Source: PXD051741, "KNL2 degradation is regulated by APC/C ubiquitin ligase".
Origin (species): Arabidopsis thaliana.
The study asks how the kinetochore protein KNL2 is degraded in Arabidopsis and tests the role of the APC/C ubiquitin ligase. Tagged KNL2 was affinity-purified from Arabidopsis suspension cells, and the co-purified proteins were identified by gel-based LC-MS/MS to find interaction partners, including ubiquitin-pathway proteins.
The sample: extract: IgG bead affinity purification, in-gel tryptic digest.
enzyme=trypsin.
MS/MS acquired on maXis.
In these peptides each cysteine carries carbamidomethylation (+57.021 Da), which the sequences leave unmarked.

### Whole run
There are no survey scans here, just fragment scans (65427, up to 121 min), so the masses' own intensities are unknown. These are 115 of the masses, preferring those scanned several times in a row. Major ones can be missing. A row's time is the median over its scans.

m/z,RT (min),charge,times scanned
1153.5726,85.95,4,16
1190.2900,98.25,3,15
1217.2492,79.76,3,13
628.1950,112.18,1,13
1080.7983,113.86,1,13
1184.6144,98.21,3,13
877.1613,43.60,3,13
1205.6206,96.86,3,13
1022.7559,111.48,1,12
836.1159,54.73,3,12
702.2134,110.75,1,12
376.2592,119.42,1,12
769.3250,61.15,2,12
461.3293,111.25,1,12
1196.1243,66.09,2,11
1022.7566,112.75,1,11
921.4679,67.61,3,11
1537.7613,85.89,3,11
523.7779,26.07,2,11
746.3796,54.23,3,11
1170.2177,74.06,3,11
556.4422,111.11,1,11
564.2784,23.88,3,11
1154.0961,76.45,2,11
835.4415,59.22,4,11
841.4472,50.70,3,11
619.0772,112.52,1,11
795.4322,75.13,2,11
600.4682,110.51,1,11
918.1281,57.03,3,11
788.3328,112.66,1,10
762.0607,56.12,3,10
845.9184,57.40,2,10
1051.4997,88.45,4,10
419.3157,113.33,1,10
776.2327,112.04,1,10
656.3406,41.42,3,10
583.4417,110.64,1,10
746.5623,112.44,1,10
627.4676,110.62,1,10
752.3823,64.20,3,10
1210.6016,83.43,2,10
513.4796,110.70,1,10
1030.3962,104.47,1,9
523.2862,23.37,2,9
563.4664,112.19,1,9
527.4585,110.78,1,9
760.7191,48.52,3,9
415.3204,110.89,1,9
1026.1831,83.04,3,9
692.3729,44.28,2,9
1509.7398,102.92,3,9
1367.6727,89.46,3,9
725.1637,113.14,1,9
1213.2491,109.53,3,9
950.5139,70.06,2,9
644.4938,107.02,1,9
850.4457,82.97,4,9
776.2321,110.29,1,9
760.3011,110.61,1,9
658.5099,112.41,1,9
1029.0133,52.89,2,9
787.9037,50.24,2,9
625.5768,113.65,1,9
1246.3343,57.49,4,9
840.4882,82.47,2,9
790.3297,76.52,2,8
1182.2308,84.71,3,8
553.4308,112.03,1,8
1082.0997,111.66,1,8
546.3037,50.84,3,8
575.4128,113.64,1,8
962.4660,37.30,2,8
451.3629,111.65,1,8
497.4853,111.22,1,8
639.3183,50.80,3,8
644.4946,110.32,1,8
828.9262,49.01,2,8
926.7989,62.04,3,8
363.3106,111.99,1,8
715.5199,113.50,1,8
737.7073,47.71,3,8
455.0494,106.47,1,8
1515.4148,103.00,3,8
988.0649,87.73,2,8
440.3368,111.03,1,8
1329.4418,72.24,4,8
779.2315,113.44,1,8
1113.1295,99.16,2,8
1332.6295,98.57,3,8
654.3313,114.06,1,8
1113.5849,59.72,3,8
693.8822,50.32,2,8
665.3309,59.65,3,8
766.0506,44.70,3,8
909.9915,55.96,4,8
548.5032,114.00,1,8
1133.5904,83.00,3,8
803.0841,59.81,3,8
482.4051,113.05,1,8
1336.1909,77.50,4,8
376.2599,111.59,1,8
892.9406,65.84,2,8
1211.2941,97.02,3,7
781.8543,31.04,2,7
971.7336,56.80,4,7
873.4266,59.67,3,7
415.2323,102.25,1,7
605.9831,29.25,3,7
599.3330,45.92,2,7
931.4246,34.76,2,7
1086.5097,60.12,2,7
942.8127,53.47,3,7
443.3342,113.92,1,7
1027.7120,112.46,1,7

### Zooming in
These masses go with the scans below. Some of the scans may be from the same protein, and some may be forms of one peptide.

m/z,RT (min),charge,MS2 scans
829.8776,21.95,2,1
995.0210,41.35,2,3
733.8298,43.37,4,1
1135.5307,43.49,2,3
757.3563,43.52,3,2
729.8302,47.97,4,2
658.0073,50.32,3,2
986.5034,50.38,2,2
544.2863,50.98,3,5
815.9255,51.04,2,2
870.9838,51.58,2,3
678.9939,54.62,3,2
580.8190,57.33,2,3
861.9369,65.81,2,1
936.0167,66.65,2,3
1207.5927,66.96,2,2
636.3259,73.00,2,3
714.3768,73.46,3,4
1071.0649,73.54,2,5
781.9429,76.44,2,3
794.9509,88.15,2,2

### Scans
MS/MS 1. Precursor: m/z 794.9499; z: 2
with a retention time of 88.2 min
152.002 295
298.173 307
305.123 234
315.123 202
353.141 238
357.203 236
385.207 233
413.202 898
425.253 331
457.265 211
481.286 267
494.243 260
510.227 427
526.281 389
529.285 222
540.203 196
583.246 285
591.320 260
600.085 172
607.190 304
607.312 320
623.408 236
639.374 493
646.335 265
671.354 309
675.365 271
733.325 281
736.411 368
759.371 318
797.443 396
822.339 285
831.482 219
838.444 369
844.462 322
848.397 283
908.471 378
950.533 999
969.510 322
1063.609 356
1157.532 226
Peptide: (+26.02)-SGELLLLTLIYDGR
Reliability: about even
Source protein: Cleavage and polyadenylation specificity factor subunit 1 (CPSF160, Q9FGR0), if the peptide is right
Labelled peaks:
510.23	y4+
736.41	y6+ +LI
950.53	y8+ +LT
1063.61	y9+ +L
413.20	b4+
526.28	b5+ +L
639.37	b6+ +L
385.21	a4+

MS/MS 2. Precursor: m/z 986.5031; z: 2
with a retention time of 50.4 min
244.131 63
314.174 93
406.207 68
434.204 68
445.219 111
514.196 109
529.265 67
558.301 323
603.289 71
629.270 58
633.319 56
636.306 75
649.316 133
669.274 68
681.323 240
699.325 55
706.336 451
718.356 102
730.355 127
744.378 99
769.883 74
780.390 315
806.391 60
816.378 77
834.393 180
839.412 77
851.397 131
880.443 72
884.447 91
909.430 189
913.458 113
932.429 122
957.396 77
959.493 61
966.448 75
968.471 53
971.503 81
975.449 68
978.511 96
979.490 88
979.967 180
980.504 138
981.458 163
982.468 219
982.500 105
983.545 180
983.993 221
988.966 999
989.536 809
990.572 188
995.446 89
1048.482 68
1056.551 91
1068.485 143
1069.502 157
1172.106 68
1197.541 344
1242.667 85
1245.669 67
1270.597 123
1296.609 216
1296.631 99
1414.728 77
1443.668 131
Peptide: (-17.03)-QHPVIWSAINLPHDAYK
Reliability: highly likely
Source protein: Cleavage and polyadenylation specificity factor subunit 1 (CPSF160, Q9FGR0)
Labelled peaks:
730.36	y6+
1414.73	y12+
445.22	b4+
558.30	b5+ +I
744.38	b6+ +W
1242.67	b11+
913.46	b16++
884.45	b8-H2O+

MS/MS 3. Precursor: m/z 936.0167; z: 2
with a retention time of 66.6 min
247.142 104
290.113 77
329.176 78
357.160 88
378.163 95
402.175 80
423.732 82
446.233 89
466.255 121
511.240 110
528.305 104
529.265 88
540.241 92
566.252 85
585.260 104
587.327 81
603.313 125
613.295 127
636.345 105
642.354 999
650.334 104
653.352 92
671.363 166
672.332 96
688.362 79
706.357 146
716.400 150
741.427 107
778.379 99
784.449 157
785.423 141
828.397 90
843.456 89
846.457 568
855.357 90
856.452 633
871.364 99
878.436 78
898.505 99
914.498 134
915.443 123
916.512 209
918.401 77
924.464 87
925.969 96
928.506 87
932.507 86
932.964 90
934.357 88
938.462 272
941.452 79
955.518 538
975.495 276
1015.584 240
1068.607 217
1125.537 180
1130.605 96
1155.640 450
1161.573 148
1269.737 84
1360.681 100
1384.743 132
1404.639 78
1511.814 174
Peptide: VFIQDLSLVDVPVGDVR
Reliability: almost certain
Source protein: Nuclear pore complex protein NUP214 (NUP214, F4I1T7)
Labelled peaks:
446.23	y4+
642.35	y6+ +PV
741.43	y7+ +V
856.45	y8+ +D
955.52	y9+ +V
1068.61	y10+ +L
1155.64	y11+ +S
1511.81	y14+ +QDL
247.14	b2+ +VF
603.31	b5+ +IQD
716.40	b6+ +L
916.51	b8+ +SL
1015.58	b9+ +V
1130.61	b10+ +D
785.42	b7-H2O+
898.51	b8-H2O+

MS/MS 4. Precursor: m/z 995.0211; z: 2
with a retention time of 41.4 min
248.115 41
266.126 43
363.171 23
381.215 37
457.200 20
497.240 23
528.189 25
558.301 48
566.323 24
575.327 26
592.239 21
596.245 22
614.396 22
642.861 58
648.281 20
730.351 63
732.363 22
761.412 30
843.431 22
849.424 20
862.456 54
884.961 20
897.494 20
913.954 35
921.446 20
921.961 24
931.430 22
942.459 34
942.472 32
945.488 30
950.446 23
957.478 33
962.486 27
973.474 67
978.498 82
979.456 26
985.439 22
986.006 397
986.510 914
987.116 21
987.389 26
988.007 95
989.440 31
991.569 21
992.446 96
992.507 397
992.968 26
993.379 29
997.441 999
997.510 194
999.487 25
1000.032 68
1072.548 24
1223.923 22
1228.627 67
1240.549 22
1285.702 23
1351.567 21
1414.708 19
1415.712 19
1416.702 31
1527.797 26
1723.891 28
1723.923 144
Against scan 2, the neutral mass is about 17.04 Da heavier. Shared peaks include that scan's y6+ and y12+. Moved by the same mass, divided by the ion's charge: that scan's b5+ to 575.33, b6+ to 761.41, b16++ to 921.96.
Peptide: QHPVIWSAINLPHDAYK
Reliability: almost certain
Source protein: Cleavage and polyadenylation specificity factor subunit 1 (CPSF160, Q9FGR0)
Labelled peaks:
381.22	y3+ +AYK
730.35	y6+ +PHD
843.43	y7+ +L
957.48	y8+ +N
1228.63	y11+ +SAI
1414.71	y12+ +W
1527.80	y13+ +I
1723.92	y15+ +PV
862.46	y15++
266.13	b2+ +QH
363.17	b3+ +P
575.33	b5+ +VI
761.41	b6+ +W
921.96	b16++
248.12	b2-H2O+
558.30	b5-NH3+
986.01	prec-H2O++
986.51	prec-NH3++
1415.71	y12+ M+1

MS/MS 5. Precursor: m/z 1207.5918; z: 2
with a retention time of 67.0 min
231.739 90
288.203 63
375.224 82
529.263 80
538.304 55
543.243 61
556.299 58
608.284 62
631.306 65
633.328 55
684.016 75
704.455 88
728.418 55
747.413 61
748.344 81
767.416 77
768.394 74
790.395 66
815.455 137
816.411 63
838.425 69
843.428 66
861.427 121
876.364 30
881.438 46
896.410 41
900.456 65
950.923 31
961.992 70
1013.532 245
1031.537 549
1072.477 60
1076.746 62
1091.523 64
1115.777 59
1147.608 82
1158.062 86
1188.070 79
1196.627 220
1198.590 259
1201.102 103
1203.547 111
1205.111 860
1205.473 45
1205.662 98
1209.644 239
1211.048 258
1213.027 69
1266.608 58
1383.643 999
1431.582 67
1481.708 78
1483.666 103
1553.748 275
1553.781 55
Peptide: QELFETIGIPYDASFSSPDAVK
Reliability: about even
Source protein: Nuclear pore complex protein NUP214 (NUP214, F4I1T7), if the peptide is right
Labelled peaks:
1383.64	y13+
1553.75	y15+ +GI
748.34	b6+
861.43	b7+ +I
1031.54	b9+ +GI
843.43	b7-H2O+
900.46	b8-H2O+
1013.53	b9-H2O+
1198.59	prec-H2O++

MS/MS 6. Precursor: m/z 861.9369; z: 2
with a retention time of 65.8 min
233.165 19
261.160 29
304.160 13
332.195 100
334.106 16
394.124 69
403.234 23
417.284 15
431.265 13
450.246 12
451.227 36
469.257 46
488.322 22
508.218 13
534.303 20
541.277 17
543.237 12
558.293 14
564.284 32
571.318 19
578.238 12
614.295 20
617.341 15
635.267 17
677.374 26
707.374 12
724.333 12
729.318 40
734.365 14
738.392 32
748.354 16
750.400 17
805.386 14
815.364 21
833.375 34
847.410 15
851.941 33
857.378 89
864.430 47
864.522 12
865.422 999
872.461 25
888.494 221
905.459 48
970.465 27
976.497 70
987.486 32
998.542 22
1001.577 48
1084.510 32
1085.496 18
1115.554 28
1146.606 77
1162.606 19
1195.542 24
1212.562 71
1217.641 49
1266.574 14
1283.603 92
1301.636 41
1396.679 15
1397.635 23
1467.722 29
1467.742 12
Peptide: ITSAGMYFLGFPVYR picked at isotope +1
Reliability: less likely
Source protein: Chaperone protein dnaJ 16 (ATJ16, Q8VXV4), if the peptide is right
Labelled peaks:
534.30	y4+
738.39	y6+ +GF
998.54	y8+ +FL
724.33	b7+

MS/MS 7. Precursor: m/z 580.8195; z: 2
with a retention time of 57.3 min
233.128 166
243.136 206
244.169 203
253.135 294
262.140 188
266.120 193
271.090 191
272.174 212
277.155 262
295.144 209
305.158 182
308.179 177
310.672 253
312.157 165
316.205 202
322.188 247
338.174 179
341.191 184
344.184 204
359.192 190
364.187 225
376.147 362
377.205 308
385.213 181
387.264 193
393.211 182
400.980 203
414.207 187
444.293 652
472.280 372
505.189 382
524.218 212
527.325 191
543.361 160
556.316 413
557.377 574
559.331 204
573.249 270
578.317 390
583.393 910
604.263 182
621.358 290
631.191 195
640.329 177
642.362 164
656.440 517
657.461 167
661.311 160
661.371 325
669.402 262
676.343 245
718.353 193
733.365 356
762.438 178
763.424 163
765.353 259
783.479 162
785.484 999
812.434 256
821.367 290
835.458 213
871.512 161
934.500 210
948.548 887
Peptide: DPYEVLGVLR
Reliability: almost certain
Source protein: Chaperone protein dnaJ 16 (ATJ16, Q8VXV4)
Labelled peaks:
387.26	y3+ +VLR
444.29	y4+ +G
557.38	y5+ +L
656.44	y6+ +V
785.48	y7+ +E
948.55	y8+ +Y
376.15	b3+ +DPY
505.19	b4+ +E
604.26	b5+ +V

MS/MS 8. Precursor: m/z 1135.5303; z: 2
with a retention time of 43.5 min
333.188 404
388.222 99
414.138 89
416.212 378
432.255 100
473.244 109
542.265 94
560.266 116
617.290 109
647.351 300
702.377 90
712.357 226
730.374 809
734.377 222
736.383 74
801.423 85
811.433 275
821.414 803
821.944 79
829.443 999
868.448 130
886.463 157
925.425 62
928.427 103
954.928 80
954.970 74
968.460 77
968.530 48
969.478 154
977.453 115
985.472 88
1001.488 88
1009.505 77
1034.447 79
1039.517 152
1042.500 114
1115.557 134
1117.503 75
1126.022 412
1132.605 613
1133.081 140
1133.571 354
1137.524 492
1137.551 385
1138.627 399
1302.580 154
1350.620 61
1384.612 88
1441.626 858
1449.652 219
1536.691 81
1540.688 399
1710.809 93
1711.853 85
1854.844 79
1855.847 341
Peptide: TSQVGSGLVGDDDAFSSGGTVSAR
Reliability: almost certain
Source protein: Cleavage and polyadenylation specificity factor subunit 1 (CPSF160, Q9FGR0)
Labelled peaks:
333.19	y3+ +SAR
432.26	y4+ +V
647.35	y7+ +GGT
734.38	y8+ +S
821.41	y9+ +S
1039.52	y11+ +AF
1384.61	y14+ +DDD
1441.63	y15+ +G
1540.69	y16+ +V
1710.81	y18+ +GL
1854.84	y20+ +GS
977.45	y21++ +V
416.21	b4+
473.24	b5+ +G
560.27	b6+ +S
617.29	b7+ +G
730.37	b8+ +L
829.44	b9+ +V
886.46	b10+ +G
1001.49	b11+ +D
1302.58	b14+ +DDA
1449.65	b15+ +F
1536.69	b16+ +S
1137.52	y12-NH3+
968.46	y21-H2O++
542.27	b6-H2O+
712.36	b8-H2O+
811.43	b9-H2O+
868.45	b10-H2O+
388.22	a4+
702.38	a8+

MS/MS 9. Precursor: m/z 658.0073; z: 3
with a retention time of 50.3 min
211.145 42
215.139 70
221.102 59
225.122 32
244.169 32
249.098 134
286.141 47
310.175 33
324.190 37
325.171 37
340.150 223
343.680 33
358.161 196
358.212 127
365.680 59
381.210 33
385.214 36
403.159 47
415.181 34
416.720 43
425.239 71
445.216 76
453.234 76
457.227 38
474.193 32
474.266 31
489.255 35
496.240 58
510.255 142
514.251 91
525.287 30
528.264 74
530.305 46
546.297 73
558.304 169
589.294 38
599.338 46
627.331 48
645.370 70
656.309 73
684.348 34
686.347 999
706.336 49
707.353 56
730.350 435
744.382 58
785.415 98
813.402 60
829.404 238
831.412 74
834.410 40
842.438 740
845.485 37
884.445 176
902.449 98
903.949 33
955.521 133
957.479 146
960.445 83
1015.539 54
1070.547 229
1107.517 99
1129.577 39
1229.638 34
The same neutral mass as scan 2, in a different charge state and at about the same time. Shared peaks include scan 2's b4+, b5+, b6+ and y6+.
Peptide: (-17.03)-QHPVIWSAINLPHDAYK
Reliability: almost certain
Source protein: Cleavage and polyadenylation specificity factor subunit 1 (CPSF160, Q9FGR0)
Labelled peaks:
310.18	y2+ +YK
381.21	y3+ +A
496.24	y4+ +D
730.35	y6+ +PH
365.68	y6++
957.48	y8+ +NL
249.10	b2+ +(-17.03)-QH
445.22	b4+ +PV
558.30	b5+ +I
744.38	b6+ +W
831.41	b7+ +S
902.45	b8+ +A
1015.54	b9+ +I
1129.58	b10+ +N
813.40	b7-H2O+
884.45	b8-H2O+
221.10	a2+
530.31	a5+
Probably mixed in: EIDIGVPDEIGR (2+, m/z 656.84): b3+ 358.16, y4+ 474.27, b5+ 528.26, y5+ 589.29, b6+ 627.33, y6+ 686.35, y7+ 785.42, y8+ 842.44, y9+ 955.52, y10+ 1070.55

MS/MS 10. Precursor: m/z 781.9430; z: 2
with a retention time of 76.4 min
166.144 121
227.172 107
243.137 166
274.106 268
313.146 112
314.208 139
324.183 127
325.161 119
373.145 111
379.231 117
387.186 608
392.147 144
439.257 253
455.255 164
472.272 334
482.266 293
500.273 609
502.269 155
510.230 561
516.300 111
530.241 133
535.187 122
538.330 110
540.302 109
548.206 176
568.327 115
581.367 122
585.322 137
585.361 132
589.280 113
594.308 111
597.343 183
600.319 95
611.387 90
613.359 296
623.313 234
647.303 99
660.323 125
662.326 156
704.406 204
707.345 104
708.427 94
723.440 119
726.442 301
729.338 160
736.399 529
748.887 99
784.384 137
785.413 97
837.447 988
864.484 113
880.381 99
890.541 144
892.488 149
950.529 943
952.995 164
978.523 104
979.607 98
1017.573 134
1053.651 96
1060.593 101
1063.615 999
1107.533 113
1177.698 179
Peptide: SGELLLLTLIYDGR
Reliability: almost certain
Source protein: Cleavage and polyadenylation specificity factor subunit 1 (CPSF160, Q9FGR0)
Labelled peaks:
510.23	y4+
623.31	y5+ +I
736.40	y6+ +L
837.45	y7+ +T
950.53	y8+ +L
1063.62	y9+ +L
274.11	b3+ +SGE
387.19	b4+ +L
500.27	b5+ +L
613.36	b6+ +L
726.44	b7+ +L
1053.65	b10+ +TLI
482.27	b5-H2O+
708.43	b7-H2O+
585.36	a6+

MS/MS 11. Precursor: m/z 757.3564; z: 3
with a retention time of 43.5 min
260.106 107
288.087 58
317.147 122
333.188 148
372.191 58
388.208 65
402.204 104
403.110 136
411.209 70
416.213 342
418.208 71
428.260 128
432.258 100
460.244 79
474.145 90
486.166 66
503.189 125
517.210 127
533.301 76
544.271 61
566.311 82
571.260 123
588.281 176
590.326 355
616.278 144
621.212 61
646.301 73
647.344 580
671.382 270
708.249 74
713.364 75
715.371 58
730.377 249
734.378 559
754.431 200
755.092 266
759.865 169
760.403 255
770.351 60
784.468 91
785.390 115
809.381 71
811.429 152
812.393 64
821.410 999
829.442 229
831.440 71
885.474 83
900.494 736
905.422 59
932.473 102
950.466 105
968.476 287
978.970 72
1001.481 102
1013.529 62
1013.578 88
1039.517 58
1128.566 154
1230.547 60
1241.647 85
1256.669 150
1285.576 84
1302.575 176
Same neutral mass as scan 8, in a different charge state and at about the same time. Shared peaks include scan 8's b11+, b14+, y3+, y4+, y7+, y8+, y9+ and y11+.
Peptide: TSQVGSGLVGDDDAFSSGGTVSAR
Reliability: almost certain
Source protein: Cleavage and polyadenylation specificity factor subunit 1 (CPSF160, Q9FGR0)
Labelled peaks:
333.19	y3+ +SAR
432.26	y4+ +V
533.30	y5+ +T
590.33	y6+ +G
647.34	y7+ +G
734.38	y8+ +S
821.41	y9+ +S
411.21	y9++
968.48	y10+ +F
1039.52	y11+ +A
317.15	b3+ +TSQ
416.21	b4+ +V
730.38	b8+
829.44	b9+ +V
1001.48	b11+ +GD
1302.58	b14+ +DDA
402.20	y9-H2O++
950.47	y10-H2O+
811.43	b9-H2O+
403.11	internal GDDD
Probably mixed in: SSVLDNDIGSVGPVR (2+, m/z 757.89): y4+ 428.26, y7+ 671.38, y8+ 784.47, y11+ 1128.57, y12+ 1241.65

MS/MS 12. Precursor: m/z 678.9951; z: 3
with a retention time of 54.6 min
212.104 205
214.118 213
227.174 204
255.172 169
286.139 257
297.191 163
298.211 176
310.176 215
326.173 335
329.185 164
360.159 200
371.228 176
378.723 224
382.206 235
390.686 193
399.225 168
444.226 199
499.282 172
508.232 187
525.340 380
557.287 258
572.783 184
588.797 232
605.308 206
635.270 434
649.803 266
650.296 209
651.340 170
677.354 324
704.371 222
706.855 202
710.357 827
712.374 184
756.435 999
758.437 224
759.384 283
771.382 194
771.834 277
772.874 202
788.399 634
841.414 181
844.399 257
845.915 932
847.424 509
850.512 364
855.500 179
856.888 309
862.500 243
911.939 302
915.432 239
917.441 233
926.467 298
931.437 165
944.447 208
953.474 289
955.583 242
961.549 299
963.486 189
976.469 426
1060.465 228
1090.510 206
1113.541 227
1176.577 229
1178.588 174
Peptide: GGVMDGVSGVSLELVCHYR
Reliability: highly likely
Source protein: a variant or close relative of Cleavage and polyadenylation specificity factor subunit 1 (CPSF160, Q9FGR0)
Labelled peaks:
635.27	y4+
847.42	y6+ +LV
976.47	y7+ +E
1176.58	y9+ +SL
588.80	y9++
710.36	y12++ +SGV
788.40	y14++ +GV
845.92	y15++ +D
214.12	b3+ +GGV

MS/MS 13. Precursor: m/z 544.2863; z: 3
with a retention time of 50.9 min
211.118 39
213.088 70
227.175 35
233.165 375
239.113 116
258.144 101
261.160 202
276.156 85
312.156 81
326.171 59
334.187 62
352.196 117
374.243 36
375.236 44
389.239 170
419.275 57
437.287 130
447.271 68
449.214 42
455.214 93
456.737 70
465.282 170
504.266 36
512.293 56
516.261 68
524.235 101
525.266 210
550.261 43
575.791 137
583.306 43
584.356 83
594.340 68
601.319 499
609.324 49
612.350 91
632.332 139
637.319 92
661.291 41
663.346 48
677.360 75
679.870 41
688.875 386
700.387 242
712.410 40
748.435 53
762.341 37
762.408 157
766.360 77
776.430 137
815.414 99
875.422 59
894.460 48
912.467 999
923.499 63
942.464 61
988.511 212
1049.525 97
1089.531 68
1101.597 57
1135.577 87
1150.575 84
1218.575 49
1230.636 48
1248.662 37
Peptide: ISVLEFDDSIHSLR
Reliability: highly likely
Source protein: Cleavage and polyadenylation specificity factor subunit 1 (CPSF160, Q9FGR0)
Labelled peaks:
375.24	y3+ +SLR
512.29	y4+ +H
712.41	y6+ +SI
942.46	y8+ +DD
1089.53	y9+ +F
1218.58	y10+ +E

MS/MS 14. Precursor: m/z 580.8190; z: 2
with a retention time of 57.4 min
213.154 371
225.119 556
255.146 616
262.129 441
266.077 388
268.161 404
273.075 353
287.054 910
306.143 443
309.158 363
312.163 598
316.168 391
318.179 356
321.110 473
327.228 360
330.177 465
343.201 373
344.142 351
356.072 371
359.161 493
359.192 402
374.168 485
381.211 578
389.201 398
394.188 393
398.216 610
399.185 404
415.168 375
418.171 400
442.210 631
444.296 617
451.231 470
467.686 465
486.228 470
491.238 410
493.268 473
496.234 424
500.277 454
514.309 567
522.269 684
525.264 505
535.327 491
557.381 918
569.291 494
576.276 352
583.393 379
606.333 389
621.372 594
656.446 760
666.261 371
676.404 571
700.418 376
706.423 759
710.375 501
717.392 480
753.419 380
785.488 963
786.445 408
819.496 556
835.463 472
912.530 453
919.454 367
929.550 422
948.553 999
Same precursor as scan 7 and at about the same time. Recurring here: scan 7's y4+, y5+, y6+, y7+ and y8+.
Peptide: DPYEVLGVLR
Reliability: almost certain
Source protein: Chaperone protein dnaJ 16 (ATJ16, Q8VXV4)
Labelled peaks:
444.30	y4+
557.38	y5+ +L
656.45	y6+ +V
785.49	y7+ +E
948.55	y8+ +Y
514.31	y9-H2O++

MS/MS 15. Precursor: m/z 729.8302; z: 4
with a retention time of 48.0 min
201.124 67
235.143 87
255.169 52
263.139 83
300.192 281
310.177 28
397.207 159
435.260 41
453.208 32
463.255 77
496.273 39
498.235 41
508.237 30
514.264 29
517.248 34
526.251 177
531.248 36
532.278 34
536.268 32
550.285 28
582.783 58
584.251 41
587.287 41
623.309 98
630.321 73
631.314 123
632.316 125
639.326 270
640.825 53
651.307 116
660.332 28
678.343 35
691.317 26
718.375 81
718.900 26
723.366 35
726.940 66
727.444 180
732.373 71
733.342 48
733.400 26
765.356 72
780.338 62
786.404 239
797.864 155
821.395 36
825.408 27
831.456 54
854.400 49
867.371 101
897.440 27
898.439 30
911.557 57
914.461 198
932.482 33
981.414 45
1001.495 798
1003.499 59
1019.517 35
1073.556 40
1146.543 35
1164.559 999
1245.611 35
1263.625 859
Peptide: HLSDMPIHELEYELNNNSEDNTSSK
Reliability: highly likely
Source protein: a variant or close relative of Cleavage and polyadenylation specificity factor subunit 1 (CPSF160, Q9FGR0)
Labelled peaks:
536.27	y5+
780.34	y7+ +ED
867.37	y8+ +S
981.41	y9+ +N
453.21	b4+
584.25	b5+ +M
587.29	b10++
733.34	b12++ +EY
797.86	b13++ +E
854.40	b14++ +L

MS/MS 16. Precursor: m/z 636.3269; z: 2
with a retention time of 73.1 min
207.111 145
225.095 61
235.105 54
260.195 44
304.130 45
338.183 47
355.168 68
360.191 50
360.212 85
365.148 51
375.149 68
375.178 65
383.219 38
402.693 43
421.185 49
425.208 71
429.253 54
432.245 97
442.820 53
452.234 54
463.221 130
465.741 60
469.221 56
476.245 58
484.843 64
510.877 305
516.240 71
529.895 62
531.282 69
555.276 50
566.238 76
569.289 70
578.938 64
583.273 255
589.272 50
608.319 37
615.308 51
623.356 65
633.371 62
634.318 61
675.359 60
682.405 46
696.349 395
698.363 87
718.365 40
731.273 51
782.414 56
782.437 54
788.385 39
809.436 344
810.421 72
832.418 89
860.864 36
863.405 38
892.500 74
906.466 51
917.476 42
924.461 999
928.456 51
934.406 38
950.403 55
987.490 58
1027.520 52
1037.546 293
Peptide: SFLDILNMYR
Reliability: almost certain
Source protein: Paired amphipathic helix protein Sin3-like 3 (SNL3, O48686) (or a close relative)
Labelled peaks:
338.18	y2+ +YR
469.22	y3+ +M
583.27	y4+ +N
696.35	y5+ +L
809.44	y6+ +I
924.46	y7+ +D
1037.55	y8+ +L
235.11	b2+ +SF
463.22	b4+ +LD
566.24	y4-NH3+
906.47	y7-H2O+
207.11	a2+

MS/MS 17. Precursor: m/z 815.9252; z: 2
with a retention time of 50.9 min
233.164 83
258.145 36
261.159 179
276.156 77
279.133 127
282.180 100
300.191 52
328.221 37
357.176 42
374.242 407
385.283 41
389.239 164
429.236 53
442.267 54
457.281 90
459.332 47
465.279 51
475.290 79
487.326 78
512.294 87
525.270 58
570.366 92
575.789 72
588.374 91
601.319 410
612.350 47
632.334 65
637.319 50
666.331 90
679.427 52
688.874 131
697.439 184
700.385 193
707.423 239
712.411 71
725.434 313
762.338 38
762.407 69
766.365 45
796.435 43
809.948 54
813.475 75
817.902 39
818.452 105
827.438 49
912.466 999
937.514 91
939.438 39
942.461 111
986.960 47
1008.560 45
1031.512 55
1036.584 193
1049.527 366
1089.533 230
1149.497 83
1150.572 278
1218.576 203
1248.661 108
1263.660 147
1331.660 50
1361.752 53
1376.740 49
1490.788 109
The same neutral mass as scan 13, at another charge and at about the same time. Recurring here: that scan's y4+, y6+, y8+, y9+ and y10+.
Peptide: ISVLEFDDSIHSLR
Reliability: highly likely
Source protein: Cleavage and polyadenylation specificity factor subunit 1 (CPSF160, Q9FGR0)
Labelled peaks:
512.29	y4+
712.41	y6+ +SI
827.44	y7+ +D
942.46	y8+ +D
1089.53	y9+ +F
1218.58	y10+ +E
1331.66	y11+ +L
666.33	y11++
300.19	b3+ +ISV
282.18	b3-H2O+

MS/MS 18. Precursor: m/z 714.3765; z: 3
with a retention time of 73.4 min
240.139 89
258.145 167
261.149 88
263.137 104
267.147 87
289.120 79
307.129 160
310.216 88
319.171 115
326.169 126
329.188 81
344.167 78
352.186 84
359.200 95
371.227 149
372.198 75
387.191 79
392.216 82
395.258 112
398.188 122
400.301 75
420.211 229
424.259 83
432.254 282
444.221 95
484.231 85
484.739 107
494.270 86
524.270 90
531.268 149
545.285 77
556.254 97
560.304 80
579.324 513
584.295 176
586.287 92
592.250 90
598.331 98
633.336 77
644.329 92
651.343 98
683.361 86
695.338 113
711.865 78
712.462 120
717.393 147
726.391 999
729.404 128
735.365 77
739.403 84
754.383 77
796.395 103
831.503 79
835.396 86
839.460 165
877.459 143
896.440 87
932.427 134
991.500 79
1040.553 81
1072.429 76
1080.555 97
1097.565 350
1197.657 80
Peptide: ASVLASDITSVGNSLFFLGSR
Reliability: highly likely
Source protein: Cleavage and polyadenylation specificity factor subunit 1 (CPSF160, Q9FGR0)
Labelled peaks:
319.17	y3+ +GSR
432.25	y4+ +L
579.32	y5+ +F
726.39	y6+ +F
1040.55	y9+ +NSL
1097.57	y10+ +G
258.15	b3+ +ASV
371.23	b4+ +L
644.33	b7+ +ASD
1080.56	y10-NH3+
633.34	y12-H2O++
240.14	b3-H2O+
424.26	b5-H2O+
739.40	b8-H2O+

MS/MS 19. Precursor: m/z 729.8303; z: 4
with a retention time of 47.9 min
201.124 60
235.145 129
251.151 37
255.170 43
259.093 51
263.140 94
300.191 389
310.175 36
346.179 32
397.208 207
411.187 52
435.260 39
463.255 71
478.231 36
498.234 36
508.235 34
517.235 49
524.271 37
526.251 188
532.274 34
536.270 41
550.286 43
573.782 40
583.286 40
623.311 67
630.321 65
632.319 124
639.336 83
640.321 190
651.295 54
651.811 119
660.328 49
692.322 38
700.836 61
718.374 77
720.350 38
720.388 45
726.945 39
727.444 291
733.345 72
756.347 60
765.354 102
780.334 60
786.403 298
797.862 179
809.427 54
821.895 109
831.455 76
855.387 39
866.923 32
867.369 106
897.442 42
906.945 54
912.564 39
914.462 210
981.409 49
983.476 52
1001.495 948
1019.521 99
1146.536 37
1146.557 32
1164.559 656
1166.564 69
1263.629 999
The same precursor as scan 15 and at about the same time. The peaks in common include that scan's b12++, b13++, y5+, y7+, y8+ and y9+.
Peptide: HLSDMPIHELEYELNNNSEDNTSSK
Reliability: highly likely
Source protein: a variant or close relative of Cleavage and polyadenylation specificity factor subunit 1 (CPSF160, Q9FGR0)
Labelled peaks:
536.27	y5+
651.30	y6+ +D
780.33	y7+ +E
867.37	y8+ +S
981.41	y9+ +N
251.15	b2+ +HL
651.81	b11++
733.35	b12++ +Y
797.86	b13++ +E

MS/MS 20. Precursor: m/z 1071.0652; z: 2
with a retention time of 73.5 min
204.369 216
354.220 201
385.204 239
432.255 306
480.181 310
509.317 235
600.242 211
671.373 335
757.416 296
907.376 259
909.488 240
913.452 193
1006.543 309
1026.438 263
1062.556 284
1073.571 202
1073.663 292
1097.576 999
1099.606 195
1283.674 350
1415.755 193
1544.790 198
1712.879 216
Peptide: ASVLASDITSVGNSLFFLGSR
Reliability: highly likely
Source protein: Cleavage and polyadenylation specificity factor subunit 1 (CPSF160, Q9FGR0)
Labelled peaks:
432.26	y4+
1097.58	y10+
1283.67	y12+ +SV
757.42	b8+
1415.76	b15+
909.49	y8-NH3+
1544.79	b16-H2O+
1062.56	prec-NH3++

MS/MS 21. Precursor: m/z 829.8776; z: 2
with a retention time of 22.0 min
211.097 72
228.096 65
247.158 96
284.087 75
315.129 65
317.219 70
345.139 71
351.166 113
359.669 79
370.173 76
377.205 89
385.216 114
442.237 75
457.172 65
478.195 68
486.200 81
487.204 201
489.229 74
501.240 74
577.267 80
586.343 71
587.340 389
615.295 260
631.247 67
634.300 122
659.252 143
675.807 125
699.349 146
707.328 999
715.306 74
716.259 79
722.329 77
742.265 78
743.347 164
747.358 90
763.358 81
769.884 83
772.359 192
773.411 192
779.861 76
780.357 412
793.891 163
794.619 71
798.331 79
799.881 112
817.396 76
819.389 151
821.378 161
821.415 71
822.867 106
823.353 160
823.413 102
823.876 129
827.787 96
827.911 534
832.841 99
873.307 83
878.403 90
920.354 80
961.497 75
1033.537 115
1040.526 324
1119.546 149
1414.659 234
Peptide: ANEHSQLGQTSNSER picked at isotope +1
Reliability: less likely
Source protein: Paired amphipathic helix protein Sin3-like 3 (SNL3, O48686), if the peptide is right
Labelled peaks:
821.38	y7+
878.40	y8+ +G
1119.55	y10+ +QL
315.13	b3+ +ANE
780.36	b7+
577.27	b11++
819.39	b8-H2O+

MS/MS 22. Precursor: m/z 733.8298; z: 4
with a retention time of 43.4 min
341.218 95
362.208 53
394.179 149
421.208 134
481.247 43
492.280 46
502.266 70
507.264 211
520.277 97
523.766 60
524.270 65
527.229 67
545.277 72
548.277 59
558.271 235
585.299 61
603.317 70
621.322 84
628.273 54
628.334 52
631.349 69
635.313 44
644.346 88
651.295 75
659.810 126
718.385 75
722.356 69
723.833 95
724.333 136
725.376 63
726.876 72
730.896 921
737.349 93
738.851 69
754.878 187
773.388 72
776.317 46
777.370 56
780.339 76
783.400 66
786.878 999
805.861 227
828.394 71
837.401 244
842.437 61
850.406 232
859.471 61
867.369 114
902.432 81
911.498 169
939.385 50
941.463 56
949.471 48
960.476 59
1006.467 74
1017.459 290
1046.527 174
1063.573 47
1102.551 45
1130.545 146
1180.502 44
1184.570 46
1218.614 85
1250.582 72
Against scan 19, this peptide measures about 16.00 Da heavier. Shared peaks include that scan's y6+, y7+ and y8+. Moved by the same mass, divided by the ion's charge: scan 19's b11++ to 659.81, b13++ to 805.86.
Peptide: HLSDM(+15.99)PIHELEYELNNNSEDNTSSK
Reliability: about even
Source protein: a variant or close relative of Cleavage and polyadenylation specificity factor subunit 1 (CPSF160, Q9FGR0), if the peptide is right
Labelled peaks:
651.30	y6+
780.34	y7+ +E
867.37	y8+ +S
659.81	b11++
805.86	b13++ +YE

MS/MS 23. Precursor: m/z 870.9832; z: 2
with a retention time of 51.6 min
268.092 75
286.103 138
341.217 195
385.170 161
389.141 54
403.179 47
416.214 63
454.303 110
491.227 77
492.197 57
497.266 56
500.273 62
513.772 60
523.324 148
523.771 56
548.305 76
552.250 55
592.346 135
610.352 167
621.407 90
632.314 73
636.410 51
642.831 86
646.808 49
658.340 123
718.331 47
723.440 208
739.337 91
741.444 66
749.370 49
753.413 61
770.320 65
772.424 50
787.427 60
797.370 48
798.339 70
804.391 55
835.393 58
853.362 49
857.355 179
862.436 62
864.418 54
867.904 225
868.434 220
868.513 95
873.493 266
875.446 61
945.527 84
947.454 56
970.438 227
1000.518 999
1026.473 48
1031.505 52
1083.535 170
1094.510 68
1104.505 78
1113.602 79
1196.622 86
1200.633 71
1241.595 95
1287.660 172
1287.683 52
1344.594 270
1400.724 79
Peptide: NLLLSSIPASINQQSR
Reliability: highly likely
Source protein: Nuclear pore complex protein NUP214 (NUP214, F4I1T7)
Labelled peaks:
632.31	y5+
1000.52	y9+
1113.60	y10+ +I
1200.63	y11+ +S
1287.66	y12+ +S
1400.72	y13+ +L
341.22	b3+ +NLL
454.30	b4+ +L
741.44	b7+ +SSI
548.31	y10-H2O++
523.32	b5-H2O+
610.35	b6-H2O+
723.44	b7-H2O+

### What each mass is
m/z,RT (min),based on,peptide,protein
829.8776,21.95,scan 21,ANEHSQLGQTSNSER picked at isotope +1 (only a guess),"SNL3, if the peptide is right"
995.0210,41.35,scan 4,QHPVIWSAINLPHDAYK,CPSF160
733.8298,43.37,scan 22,HLSDM(+15.99)PIHELEYELNNNSEDNTSSK (uncertain),"a variant or close relative of CPSF160, if the peptide is right"
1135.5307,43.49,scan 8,TSQVGSGLVGDDDAFSSGGTVSAR,CPSF160
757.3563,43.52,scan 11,TSQVGSGLVGDDDAFSSGGTVSAR,CPSF160
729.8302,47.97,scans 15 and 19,HLSDMPIHELEYELNNNSEDNTSSK,a variant or close relative of CPSF160
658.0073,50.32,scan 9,(-17.03)-QHPVIWSAINLPHDAYK,CPSF160
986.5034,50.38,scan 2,(-17.03)-QHPVIWSAINLPHDAYK,CPSF160
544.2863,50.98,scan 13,ISVLEFDDSIHSLR,CPSF160
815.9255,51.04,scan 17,ISVLEFDDSIHSLR,CPSF160
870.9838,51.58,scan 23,NLLLSSIPASINQQSR,NUP214
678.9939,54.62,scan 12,GGVMDGVSGVSLELVCHYR,a variant or close relative of CPSF160
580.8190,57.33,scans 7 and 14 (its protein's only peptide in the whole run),DPYEVLGVLR,ATJ16 (rests on one peptide)
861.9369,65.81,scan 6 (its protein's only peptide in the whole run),ITSAGMYFLGFPVYR picked at isotope +1 (only a guess),"ATJ16, if the peptide is right (rests on one peptide)"
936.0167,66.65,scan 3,VFIQDLSLVDVPVGDVR,NUP214
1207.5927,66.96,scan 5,QELFETIGIPYDASFSSPDAVK (uncertain),"NUP214, if the peptide is right"
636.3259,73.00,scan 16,SFLDILNMYR,SNL3 (or a close relative)
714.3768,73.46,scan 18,ASVLASDITSVGNSLFFLGSR,CPSF160
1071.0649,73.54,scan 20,ASVLASDITSVGNSLFFLGSR,CPSF160
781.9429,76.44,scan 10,SGELLLLTLIYDGR,CPSF160
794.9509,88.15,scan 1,(+26.02)-SGELLLLTLIYDGR (only a guess),"CPSF160, if the peptide is right"

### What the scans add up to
- Scans 2, 4, 8, 9, 10, 11, 12, 13, 15, 17, 18, 19 and 20: 7 peptides of Cleavage and polyadenylation specificity factor subunit 1 (CPSF160, Q9FGR0) or of its close relatives. Scans 1 and 22 may belong here too.
- Scans 3 and 23: 2 peptides of Nuclear pore complex protein NUP214 (NUP214, F4I1T7). These scans cover residues 87-103 and 965-980 of its 1819 residues. Scan 5 may belong here too.